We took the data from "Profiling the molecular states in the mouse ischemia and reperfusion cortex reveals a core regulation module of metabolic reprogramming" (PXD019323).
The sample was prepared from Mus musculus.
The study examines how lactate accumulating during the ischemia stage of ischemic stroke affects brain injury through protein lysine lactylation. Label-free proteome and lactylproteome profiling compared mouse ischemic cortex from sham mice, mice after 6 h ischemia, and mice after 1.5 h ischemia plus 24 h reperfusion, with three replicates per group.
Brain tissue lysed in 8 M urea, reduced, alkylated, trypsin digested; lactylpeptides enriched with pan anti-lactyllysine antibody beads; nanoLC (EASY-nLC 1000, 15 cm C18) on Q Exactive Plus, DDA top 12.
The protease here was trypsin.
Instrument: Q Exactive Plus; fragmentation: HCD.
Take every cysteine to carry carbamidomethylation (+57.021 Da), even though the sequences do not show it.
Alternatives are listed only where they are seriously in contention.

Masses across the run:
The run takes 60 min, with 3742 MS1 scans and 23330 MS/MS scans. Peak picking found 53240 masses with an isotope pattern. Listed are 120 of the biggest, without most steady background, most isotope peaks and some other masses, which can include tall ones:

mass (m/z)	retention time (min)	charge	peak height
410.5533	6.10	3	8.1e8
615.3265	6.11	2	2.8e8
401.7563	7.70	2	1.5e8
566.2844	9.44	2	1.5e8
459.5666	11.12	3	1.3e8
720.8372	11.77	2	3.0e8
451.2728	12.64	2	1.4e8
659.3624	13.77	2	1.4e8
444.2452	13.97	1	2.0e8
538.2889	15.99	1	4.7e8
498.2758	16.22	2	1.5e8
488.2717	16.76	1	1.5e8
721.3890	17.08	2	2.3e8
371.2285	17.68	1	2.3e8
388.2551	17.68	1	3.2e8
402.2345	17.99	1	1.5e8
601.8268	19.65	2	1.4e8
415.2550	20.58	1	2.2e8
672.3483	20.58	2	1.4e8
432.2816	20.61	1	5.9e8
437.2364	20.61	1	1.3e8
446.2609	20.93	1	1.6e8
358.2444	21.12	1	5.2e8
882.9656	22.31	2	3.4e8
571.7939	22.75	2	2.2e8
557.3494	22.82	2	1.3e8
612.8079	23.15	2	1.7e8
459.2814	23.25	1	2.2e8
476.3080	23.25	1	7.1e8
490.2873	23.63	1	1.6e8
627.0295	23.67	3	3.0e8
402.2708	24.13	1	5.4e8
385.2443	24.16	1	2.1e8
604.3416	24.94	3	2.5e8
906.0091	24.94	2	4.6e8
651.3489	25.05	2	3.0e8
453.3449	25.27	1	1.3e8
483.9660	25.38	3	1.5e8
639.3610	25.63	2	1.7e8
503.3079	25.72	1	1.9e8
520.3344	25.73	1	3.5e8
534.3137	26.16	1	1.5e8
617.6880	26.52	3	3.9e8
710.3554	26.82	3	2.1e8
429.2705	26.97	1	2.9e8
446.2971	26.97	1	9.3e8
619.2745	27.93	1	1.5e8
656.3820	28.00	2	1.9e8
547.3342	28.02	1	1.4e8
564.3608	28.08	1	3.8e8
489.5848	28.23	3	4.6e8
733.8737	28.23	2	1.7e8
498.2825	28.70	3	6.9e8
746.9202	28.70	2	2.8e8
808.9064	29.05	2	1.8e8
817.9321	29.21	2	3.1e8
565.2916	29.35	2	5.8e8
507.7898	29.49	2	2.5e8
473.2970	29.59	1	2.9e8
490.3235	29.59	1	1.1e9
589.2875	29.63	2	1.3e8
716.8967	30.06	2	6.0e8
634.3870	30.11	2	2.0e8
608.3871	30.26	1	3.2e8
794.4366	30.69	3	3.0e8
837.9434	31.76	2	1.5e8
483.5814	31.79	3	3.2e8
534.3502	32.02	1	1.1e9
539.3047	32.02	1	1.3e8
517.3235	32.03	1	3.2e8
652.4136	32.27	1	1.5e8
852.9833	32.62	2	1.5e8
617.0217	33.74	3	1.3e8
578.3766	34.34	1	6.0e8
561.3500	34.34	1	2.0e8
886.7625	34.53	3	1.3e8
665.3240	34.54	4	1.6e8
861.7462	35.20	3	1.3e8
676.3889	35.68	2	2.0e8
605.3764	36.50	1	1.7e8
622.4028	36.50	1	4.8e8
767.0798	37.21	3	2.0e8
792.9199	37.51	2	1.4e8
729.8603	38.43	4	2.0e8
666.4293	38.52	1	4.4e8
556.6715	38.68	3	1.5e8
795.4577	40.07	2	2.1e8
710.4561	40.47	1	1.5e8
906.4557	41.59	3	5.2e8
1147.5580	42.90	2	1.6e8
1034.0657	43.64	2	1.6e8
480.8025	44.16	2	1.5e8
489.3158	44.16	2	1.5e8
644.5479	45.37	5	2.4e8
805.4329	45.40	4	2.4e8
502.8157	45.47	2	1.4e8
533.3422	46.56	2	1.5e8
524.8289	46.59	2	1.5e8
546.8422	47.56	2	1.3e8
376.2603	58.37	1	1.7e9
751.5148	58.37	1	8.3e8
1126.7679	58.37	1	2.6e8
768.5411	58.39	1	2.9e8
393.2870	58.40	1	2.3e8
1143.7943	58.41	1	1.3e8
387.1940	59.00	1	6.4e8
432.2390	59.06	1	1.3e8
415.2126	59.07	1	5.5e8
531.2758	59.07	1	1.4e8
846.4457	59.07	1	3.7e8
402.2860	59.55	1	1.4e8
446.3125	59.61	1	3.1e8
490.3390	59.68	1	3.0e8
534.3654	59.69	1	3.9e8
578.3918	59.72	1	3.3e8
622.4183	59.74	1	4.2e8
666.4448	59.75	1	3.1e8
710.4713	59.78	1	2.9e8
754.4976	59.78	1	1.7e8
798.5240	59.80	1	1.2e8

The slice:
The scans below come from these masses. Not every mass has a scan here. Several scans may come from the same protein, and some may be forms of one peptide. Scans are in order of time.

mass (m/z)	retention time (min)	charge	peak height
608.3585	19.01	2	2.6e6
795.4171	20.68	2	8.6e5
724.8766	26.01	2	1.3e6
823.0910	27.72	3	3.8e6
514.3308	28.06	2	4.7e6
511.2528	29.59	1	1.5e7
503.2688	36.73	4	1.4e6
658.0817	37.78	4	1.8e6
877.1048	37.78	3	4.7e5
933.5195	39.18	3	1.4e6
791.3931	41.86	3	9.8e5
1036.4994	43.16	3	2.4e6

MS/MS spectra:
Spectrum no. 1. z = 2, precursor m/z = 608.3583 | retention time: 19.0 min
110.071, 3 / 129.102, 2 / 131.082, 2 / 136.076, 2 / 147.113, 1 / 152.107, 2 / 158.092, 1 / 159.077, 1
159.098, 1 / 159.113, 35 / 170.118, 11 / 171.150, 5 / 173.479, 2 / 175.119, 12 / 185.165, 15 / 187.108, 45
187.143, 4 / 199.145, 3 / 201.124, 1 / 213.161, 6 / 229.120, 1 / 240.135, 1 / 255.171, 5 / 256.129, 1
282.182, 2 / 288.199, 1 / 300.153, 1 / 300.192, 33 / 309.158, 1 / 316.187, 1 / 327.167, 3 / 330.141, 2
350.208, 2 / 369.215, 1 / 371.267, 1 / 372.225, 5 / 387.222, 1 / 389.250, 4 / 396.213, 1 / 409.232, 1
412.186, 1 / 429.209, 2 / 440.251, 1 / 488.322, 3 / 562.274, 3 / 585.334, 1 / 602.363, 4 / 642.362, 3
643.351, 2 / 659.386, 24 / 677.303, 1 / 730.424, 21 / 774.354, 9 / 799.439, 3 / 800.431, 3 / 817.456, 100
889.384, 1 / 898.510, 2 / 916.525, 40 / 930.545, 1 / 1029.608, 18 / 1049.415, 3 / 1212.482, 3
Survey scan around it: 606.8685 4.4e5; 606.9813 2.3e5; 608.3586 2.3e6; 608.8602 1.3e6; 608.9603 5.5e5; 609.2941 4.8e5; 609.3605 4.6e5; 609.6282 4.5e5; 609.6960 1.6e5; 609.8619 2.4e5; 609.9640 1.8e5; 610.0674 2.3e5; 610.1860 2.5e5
Best candidate: SVLVSAGNVK(+86.04)R
How sure: 0.90
Ions assigned: 817.456 = y7 | 187.108 = b2 | 916.525 = y8 | 159.113 = a2 | 300.192 = b3 | 659.386 = y5 | 730.424 = y6 | 1029.608 = y9 | 185.165 = int. VL-CO | 175.119 = y1 | 213.161 = int. VL | 372.225 = y2-NH3 | 602.363 = y4 | 389.250 = y2 | 642.362 = y5-NH3 | 799.439 = y7-H2O | 800.431 = y7-NH3 | 488.322 = y3 | 282.182 = b3-H2O | 898.510 = y8-H2O | 330.141 = int. SAGN | 131.082 = int. SA-CO | 159.077 = int. SA | 409.232 = y7++ | 585.334 = y4-NH3 | 158.092 = y1-NH3

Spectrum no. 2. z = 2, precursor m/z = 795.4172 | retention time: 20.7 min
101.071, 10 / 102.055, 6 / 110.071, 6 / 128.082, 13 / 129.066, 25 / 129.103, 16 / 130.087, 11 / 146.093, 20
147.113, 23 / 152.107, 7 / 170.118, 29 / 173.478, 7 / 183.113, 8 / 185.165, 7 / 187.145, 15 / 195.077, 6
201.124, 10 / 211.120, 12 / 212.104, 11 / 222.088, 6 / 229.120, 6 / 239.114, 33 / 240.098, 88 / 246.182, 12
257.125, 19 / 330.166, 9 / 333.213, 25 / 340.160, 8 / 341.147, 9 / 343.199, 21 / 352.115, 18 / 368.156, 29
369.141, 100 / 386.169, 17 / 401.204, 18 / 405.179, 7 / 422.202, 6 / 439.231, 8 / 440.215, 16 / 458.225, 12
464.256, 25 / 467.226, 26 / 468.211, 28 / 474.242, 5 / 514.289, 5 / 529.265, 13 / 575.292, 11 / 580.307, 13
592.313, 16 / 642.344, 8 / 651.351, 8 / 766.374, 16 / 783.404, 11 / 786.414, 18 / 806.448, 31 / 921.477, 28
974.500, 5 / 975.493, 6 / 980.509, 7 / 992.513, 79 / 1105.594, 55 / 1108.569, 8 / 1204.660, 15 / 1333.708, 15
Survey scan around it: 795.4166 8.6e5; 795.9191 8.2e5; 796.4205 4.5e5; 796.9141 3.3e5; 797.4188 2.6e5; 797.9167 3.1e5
Best candidate: QQEVIADK(+86.04)QMSVK
How sure: 0.90
Ions assigned: 369.141 = b3-NH3 | 240.098 = b2-NH3 | 992.513 = y8 | 1105.594 = y9 | 239.114 = b2-H2O | 806.448 = y6 | 368.156 = b3-H2O | 921.477 = y7 | 468.211 = b4-NH3 | 467.226 = b4-H2O | 333.213 = y3 | 464.256 = y4 | 147.113 = y1 | 343.199 = int. K(+86.04)Q | 257.125 = b2 | 786.414 = prec-H2O++ | 401.204 = int. ADK(+86.04) | 386.169 = b3 | 129.103 = y1-H2O | 766.374 = b7-H2O | 592.313 = y5 | 1204.660 = y10 | 1333.708 = y11 | 529.265 = int. ADK(+86.04)Q | 580.307 = b5-H2O | 458.225 = int. DK(+86.04)Q | 246.182 = y2 | 130.087 = y1-NH3 | 575.292 = y5-NH3 | 101.071 = a1 | 201.124 = int. EV-CO | 330.166 = int. DK(+86.04) | 1108.569 = b9-H2O | 651.351 = b6-H2O | 980.509 = b8-H2O | 102.055 = imm E | 229.120 = int. EV | 975.493 = y8-NH3 | 514.289 = int. IADK(+86.04) | 974.500 = y8-H2O | 474.242 = int. K(+86.04)QM

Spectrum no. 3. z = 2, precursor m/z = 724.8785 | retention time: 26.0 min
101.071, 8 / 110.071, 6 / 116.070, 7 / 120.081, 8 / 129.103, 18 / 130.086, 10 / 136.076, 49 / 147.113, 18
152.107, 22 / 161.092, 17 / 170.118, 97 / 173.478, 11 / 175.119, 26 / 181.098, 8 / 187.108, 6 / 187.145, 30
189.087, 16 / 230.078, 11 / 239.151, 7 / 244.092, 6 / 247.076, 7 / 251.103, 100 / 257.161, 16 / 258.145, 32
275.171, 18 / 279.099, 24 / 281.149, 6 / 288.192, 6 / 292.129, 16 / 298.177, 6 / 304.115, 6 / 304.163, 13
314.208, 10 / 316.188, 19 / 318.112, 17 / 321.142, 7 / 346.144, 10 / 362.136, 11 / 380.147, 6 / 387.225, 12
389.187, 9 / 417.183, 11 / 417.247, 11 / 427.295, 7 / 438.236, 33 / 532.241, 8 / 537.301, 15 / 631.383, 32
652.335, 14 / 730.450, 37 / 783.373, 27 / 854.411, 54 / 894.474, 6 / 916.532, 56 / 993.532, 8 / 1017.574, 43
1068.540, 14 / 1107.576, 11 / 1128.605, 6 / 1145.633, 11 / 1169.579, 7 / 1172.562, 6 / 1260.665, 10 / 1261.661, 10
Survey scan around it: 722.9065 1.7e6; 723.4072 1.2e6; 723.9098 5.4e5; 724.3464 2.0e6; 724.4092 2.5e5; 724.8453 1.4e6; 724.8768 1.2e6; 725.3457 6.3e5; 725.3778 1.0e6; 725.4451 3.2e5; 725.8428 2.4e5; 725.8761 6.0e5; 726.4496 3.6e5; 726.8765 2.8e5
Best candidate: TSDQTWVK(+86.04)LER
How sure: 0.90
Ions assigned: 916.532 = y6 | 1017.574 = y7 | 730.450 = y5 | 631.383 = y4 | 175.119 = y1 | 161.092 = a2 | 189.087 = b2 | 304.163 = y2 | 1145.633 = y8 | 417.247 = y3 | 1261.661 = y9 13C | 1260.665 = y9 | 101.071 = imm Q | 427.295 = int. VK(+86.04)L | 304.115 = b3 | 1128.605 = y8-NH3

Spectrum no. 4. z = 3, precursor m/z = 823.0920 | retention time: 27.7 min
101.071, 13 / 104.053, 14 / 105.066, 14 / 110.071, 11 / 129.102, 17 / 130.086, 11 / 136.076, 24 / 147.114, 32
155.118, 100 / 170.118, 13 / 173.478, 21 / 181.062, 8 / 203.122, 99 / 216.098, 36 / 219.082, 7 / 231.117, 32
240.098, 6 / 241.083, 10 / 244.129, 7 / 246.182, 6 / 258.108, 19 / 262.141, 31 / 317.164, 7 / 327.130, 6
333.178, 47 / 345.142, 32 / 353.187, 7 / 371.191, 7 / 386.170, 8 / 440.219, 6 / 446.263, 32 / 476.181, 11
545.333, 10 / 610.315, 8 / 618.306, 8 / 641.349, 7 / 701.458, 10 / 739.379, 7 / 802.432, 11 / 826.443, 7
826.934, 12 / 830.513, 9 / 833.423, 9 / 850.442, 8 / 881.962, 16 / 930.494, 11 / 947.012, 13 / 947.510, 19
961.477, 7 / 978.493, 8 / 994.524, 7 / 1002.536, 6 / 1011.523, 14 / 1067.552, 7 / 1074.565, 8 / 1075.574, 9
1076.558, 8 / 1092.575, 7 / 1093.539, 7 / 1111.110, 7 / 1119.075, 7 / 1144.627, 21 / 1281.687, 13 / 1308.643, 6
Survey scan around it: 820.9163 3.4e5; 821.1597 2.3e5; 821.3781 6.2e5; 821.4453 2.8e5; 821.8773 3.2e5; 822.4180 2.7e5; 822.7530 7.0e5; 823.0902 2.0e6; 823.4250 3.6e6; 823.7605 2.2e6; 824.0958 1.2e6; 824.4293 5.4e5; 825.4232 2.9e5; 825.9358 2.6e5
Best candidate: VMSQEIQEQLHK(+86.04)QQEVIADK
How sure: 0.90
Ions assigned: 203.122 = a2 | 333.178 = y3 | 216.098 = int. SQ | 446.263 = y4 | 231.117 = b2 | 345.142 = int. SQE | 147.114 = y1 | 262.141 = y2 | 1144.627 = y9 | 947.510 = y15++ 13C | 258.108 = int. QE | 129.102 = y1-H2O | 881.962 = y14-NH3++ | 104.053 = imm M | 947.012 = y15++ | 101.071 = imm Q | 1281.687 = y10 | 130.086 = y1-NH3 | 930.494 = y8 | 110.071 = imm H | 802.432 = y7 | 476.181 = int. MSQE | 545.333 = y5 | 833.423 = b13++ | 1075.574 = y17++ | 386.170 = int. QEQ | 1119.075 = y18++ | 826.443 = y13++ | 219.082 = int. MS | 641.349 = y10++ | 244.129 = y2-H2O | 240.098 = int. QE-H2O | 327.130 = int. SQE-H2O | 1002.536 = y16-H2O++

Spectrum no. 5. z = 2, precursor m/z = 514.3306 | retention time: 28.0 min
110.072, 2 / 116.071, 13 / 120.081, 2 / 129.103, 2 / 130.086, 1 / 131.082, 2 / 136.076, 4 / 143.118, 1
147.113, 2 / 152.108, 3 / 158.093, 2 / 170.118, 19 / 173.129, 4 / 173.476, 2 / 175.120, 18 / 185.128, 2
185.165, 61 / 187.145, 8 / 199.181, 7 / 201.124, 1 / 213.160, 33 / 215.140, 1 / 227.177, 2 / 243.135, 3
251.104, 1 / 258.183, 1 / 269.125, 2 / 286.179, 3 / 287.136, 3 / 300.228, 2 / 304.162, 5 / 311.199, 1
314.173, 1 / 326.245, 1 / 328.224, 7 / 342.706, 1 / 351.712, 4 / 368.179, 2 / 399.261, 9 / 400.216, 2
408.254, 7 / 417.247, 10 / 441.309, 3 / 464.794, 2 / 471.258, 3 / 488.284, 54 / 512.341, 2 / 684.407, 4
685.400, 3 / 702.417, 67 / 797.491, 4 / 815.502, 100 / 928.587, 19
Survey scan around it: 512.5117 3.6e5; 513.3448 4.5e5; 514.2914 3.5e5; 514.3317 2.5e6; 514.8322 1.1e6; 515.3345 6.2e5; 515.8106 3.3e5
Best candidate: VLLK(+86.04)ALER
How sure: 0.90
Ions assigned: 815.502 = y6 | 702.417 = y5 | 185.165 = a2 | 488.284 = y4 | 213.160 = b2 | 928.587 = y7 | 175.120 = y1 | 417.247 = y3 | 399.261 = int. LK(+86.04)A | 408.254 = y6++ | 199.181 = int. LL-CO | 328.224 = int. LK(+86.04) | 304.162 = y2 | 797.491 = y6-H2O | 684.407 = y5-H2O | 351.712 = y5++ | 287.136 = y2-NH3 | 441.309 = int. LLK(+86.04) | 471.258 = y4-NH3 | 243.135 = int. LE | 286.179 = int. K(+86.04)A | 300.228 = int. LK(+86.04)-CO | 400.216 = y3-NH3 | 158.093 = y1-NH3 | 185.128 = int. AL | 227.177 = int. LL | 464.794 = y7++ | 258.183 = int. K(+86.04)A-CO | 314.173 = int. ALE | 326.245 = b3 | 215.140 = int. LE-CO | 342.706 = y5-H2O++

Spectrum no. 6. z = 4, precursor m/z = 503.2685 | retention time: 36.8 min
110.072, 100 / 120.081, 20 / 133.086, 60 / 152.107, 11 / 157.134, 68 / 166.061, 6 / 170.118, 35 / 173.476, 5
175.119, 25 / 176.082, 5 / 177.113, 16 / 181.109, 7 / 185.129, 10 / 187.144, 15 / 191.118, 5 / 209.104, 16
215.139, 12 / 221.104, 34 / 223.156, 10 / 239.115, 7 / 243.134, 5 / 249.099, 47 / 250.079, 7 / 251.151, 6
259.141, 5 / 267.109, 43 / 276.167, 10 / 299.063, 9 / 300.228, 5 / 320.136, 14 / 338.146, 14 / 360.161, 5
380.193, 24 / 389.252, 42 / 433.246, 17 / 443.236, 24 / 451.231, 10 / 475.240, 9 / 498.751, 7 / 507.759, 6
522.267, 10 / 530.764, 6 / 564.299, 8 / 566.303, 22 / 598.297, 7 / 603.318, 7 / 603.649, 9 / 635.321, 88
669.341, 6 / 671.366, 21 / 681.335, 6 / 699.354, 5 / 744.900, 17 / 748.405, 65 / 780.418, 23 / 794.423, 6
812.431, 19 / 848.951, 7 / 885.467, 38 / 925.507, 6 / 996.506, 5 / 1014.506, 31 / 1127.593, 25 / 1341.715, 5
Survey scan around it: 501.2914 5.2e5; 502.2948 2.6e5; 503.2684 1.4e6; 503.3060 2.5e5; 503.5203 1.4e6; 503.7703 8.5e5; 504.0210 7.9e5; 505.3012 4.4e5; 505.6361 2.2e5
Best candidate: ALEHAFK(+86.04)LEHIMDLTR
How sure: 0.90
Ions assigned: 110.072 = imm H | 635.321 = y5 | 157.134 = a2 | 748.405 = y6 | 249.099 = int. EH-H2O | 267.109 = int. EH | 389.252 = y3 | 885.467 = y7 | 1014.506 = y8 | 1127.593 = y9 | 175.119 = y1 | 443.236 = y7++ | 380.193 = int. LEH | 780.418 = y12++ | 566.303 = y13+++ | 671.366 = y10++ | 120.081 = imm F | 744.900 = y11++ | 433.246 = int. AFK(+86.04) | 209.104 = int. HA | 187.144 = int. LT-CO | 320.136 = int. EHA-H2O | 338.146 = int. EHA | 215.139 = int. LT | 223.156 = int. HI-CO | 276.167 = y2 | 185.129 = b2 | 451.231 = b4 | 522.267 = b5 | 564.299 = y9++ | 848.951 = y13++ | 239.115 = int. EH-CO | 181.109 = int. HA-CO | 498.751 = y8-H2O++ | 507.759 = y8++ | 669.341 = b6 | 251.151 = int. HI | 1341.715 = y10 | 360.161 = int. IMD | 259.141 = y2-NH3 | 243.134 = int. LE

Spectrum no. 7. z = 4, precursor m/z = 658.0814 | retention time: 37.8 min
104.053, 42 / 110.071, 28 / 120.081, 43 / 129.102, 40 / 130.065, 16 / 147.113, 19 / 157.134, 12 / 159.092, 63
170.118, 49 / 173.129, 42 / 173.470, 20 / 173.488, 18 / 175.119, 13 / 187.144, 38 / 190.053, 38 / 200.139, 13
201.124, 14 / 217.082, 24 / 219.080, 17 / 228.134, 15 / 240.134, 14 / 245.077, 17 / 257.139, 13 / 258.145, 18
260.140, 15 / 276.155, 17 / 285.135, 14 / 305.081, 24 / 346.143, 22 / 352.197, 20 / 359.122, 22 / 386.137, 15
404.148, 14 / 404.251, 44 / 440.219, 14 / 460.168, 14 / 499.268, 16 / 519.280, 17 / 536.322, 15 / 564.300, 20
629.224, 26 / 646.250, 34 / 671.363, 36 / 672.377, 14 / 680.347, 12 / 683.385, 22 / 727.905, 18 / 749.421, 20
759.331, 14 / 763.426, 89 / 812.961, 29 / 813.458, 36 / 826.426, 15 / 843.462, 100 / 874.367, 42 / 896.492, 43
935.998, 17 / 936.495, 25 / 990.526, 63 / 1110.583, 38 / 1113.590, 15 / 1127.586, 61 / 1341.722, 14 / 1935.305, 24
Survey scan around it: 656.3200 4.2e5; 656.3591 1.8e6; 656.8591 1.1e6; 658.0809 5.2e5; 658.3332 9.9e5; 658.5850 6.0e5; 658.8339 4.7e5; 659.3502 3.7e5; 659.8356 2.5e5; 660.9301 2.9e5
Best candidate: WTDENIDMVALK(+86.04)HFPNIDKEK
How sure: 0.90
Ions assigned: 843.462 = y7 | 763.426 = y12++ | 159.092 = imm W | 990.526 = y8 | 1127.586 = y9 | 404.251 = y3 | 120.081 = imm F | 874.367 = b7 | 104.053 = imm M | 129.102 = y1-H2O | 671.363 = y10++ | 813.458 = y13++ 13C | 646.250 = b5 | 812.961 = y13++ | 110.071 = imm H | 629.224 = b5-NH3 | 936.495 = y15++ 13C | 217.082 = int. TD | 346.143 = int. DMV | 359.122 = int. DEN | 564.300 = y9++ | 352.197 = int. K(+86.04)H | 147.113 = y1 | 258.145 = y2-H2O | 727.905 = y11++ | 519.280 = y4 | 245.077 = int. DE | 276.155 = y2 | 935.998 = y15++ | 499.268 = int. K(+86.04)HF | 826.426 = y7-NH3 | 228.134 = int. NI | 536.322 = int. ALK(+86.04)H | 260.140 = y4++ | 285.135 = int. HF | 1341.722 = y10 | 460.168 = int. TDEN | 759.331 = b6 | 257.139 = int. HF-CO | 200.139 = int. NI-CO

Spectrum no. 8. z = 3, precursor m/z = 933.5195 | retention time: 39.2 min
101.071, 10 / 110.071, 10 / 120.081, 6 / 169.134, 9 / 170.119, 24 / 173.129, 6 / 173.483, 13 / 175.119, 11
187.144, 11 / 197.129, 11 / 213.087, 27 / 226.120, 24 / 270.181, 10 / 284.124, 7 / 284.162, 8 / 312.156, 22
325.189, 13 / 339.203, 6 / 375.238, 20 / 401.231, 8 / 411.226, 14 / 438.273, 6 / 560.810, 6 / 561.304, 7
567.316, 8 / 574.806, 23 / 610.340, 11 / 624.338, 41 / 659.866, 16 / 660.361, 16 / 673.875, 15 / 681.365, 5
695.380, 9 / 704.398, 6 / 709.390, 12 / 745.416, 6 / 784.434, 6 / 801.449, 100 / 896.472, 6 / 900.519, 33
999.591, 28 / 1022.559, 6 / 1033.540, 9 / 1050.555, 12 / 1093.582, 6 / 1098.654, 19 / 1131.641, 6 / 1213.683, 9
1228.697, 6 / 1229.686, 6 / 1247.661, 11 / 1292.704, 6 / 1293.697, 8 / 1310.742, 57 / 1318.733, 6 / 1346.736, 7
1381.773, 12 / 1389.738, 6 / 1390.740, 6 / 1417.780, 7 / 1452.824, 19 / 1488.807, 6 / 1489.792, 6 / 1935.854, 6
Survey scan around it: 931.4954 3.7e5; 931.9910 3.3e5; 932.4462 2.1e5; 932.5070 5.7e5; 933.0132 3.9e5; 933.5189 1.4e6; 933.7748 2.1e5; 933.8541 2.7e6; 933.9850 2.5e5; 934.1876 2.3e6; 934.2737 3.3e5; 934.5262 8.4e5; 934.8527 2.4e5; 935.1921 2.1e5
Best candidate: VPQIEVETHK(+86.04)VAAPDVVVPTLDTVR
How sure: 0.90
Ions assigned: 801.449 = y7 | 1310.742 = y12 | 624.338 = b10++ | 900.519 = y8 | 999.591 = y9 | 213.087 = int. PD | 226.120 = int. PQ | 312.156 = int. PDV | 375.238 = y3 | 1098.654 = y10 | 1452.824 = y14 | 673.875 = b11++ | 411.226 = int. PDVV | 325.189 = b3 | 1381.773 = y13 | 709.390 = b12++ | 197.129 = b2 | 175.119 = y1 | 1247.661 = b10 | 110.071 = imm H | 101.071 = imm Q | 1033.540 = b9 | 169.134 = a2 | 1213.683 = y11 | 567.316 = b5 | 401.231 = y7++ | 1293.697 = y12-NH3 | 284.124 = int. APD | 1346.736 = b11 | 1417.780 = b12 | 438.273 = b4 | 896.472 = b8 | 784.434 = y7-NH3 | 339.203 = int. PQI | 1292.704 = y12-H2O | 1488.807 = b13 | 704.398 = y6 | 1228.697 = y22-H2O++

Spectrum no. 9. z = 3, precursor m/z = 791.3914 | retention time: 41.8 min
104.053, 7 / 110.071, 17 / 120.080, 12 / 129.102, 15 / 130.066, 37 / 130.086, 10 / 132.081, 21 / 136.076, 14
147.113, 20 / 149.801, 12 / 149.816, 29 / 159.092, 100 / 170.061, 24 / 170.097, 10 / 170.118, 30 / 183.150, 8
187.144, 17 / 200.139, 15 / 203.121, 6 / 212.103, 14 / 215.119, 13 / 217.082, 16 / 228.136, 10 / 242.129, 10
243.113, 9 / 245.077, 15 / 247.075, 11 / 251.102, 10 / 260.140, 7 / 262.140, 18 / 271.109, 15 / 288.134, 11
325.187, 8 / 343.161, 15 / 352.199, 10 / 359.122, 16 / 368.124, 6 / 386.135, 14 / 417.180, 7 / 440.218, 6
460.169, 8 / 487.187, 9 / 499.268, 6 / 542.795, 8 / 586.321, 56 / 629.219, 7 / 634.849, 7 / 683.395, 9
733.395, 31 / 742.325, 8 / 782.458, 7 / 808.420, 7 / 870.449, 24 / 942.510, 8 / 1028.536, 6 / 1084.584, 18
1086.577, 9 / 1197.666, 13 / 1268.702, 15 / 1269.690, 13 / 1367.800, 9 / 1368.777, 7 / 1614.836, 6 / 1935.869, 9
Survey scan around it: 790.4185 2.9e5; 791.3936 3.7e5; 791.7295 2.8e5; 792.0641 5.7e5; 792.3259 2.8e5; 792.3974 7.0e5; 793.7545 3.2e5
Against scan 7, the neutral mass is about 257.14 Da lighter. The peaks in common include that scan's y1. Moved by the same mass: scan 7's y4 to 262.140 (y2 here), y7 to 586.321 (y5 here), y8 to 733.395 (y6 here), y9 to 870.449 (y7 here), y10 to 1084.584 (y8 here).
Best candidate: WTDENIDMVALK(+86.04)HFPNIDK
How sure: 0.90
Ions assigned: 159.092 = imm W | 586.321 = y5 | 733.395 = y6 | 870.449 = y7 | 147.113 = y1 | 1084.584 = y8 | 262.140 = y2 | 110.071 = imm H | 359.122 = int. DEN | 217.082 = int. TD | 343.161 = int. NID | 1268.702 = y10 | 129.102 = y1-H2O | 200.139 = int. NI-CO | 245.077 = int. DE | 212.103 = int. PN | 1197.666 = y9 | 120.080 = imm F | 288.134 = b2 | 247.075 = int. DM | 130.086 = y1-NH3 | 228.136 = int. NI | 352.199 = int. K(+86.04)H | 325.187 = int. PNI | 542.795 = y8++ | 460.169 = int. TDEN | 260.140 = a2 | 629.219 = b5-NH3 | 104.053 = imm M | 417.180 = int. DMVA | 634.849 = y10++ | 499.268 = int. K(+86.04)HF | 440.218 = int. PNID

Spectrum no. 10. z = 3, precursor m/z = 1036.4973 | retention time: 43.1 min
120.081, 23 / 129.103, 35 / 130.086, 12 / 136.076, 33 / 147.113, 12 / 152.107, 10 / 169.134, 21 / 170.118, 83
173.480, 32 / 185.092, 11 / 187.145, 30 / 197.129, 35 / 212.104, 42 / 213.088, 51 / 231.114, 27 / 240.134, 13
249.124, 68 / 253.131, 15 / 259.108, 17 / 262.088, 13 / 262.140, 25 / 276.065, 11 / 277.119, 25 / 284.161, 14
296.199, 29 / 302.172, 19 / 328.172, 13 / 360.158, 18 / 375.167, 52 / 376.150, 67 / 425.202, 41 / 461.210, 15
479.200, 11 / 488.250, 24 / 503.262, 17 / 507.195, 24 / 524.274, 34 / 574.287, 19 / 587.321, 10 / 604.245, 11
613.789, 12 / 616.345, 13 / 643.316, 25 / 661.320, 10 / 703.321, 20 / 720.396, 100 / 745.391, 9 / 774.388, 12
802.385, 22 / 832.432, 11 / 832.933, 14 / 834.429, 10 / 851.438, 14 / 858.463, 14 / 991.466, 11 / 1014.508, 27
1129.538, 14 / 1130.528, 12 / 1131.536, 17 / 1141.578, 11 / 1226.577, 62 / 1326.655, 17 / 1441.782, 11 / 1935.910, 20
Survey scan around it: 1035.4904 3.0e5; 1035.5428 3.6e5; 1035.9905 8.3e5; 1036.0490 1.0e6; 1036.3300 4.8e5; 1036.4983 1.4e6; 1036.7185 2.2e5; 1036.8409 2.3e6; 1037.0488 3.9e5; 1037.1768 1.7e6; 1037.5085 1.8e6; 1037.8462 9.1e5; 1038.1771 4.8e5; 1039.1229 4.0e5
Best candidate: EFTSK(+86.04)MDLEKPNYIVPDYMPVVYDK
How sure: 0.40
Ions assigned: 720.396 = y6 | 249.124 = a2 | 376.150 = int. PDY | 1226.577 = y10 | 375.167 = int. PNY | 425.202 = y3 | 129.103 = y1-H2O | 524.274 = y4 | 136.076 = imm Y | 296.199 = int. PVV | 1014.508 = y8 | 262.140 = y2 | 277.119 = b2 | 488.250 = int. PNYI | 507.195 = int. PDYM | 120.081 = imm F | 574.287 = int. PVVYD | 360.158 = b3-H2O | 503.262 = int. KPNY | 259.108 = b2-H2O | 461.210 = int. K(+86.04)MD | 851.438 = y7 | 1129.538 = y9 | 328.172 = int. MPV | 147.113 = y1 | 613.789 = y10++ | 130.086 = y1-NH3 | 604.245 = int. PDYMP | 587.321 = int. PNYIV | 661.320 = b5-H2O

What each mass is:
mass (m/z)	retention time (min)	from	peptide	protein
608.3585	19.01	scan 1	SVLVSAGNVK(+86.04)R	Dync1h1
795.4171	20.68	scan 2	QQEVIADK(+86.04)QMSVK	Dync1h1
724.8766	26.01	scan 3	TSDQTWVK(+86.04)LER	Dync1h1
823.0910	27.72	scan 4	VMSQEIQEQLHK(+86.04)QQEVIADK	Dync1h1
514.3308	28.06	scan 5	VLLK(+86.04)ALER	Dync1h1
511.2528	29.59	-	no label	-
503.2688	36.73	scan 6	ALEHAFK(+86.04)LEHIMDLTR	Dync1h1
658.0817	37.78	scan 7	WTDENIDMVALK(+86.04)HFPNIDKEK	Dync1h1
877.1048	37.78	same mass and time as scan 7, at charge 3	WTDENIDMVALK(+86.04)HFPNIDKEK	Dync1h1
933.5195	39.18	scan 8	VPQIEVETHK(+86.04)VAAPDVVVPTLDTVR	Dync1h1
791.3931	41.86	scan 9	WTDENIDMVALK(+86.04)HFPNIDK	Dync1h1
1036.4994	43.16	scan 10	EFTSK(+86.04)MDLEKPNYIVPDYMPVVYDK (only a guess)	Dync1h1, if the peptide is right

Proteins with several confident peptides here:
- Scans 1, 2, 3, 4, 5, 6, 7, 8 and 9: 9 peptides of Cytoplasmic dynein 1 heavy chain 1 (Dync1h1, Q9JHU4). These scans cover residues 2093-2103, 2234-2241, 2434-2449, 2550-2574, 2693-2703, 2843-2863 and 3253-3277 of its 4644 residues. Scan 10 may belong here too.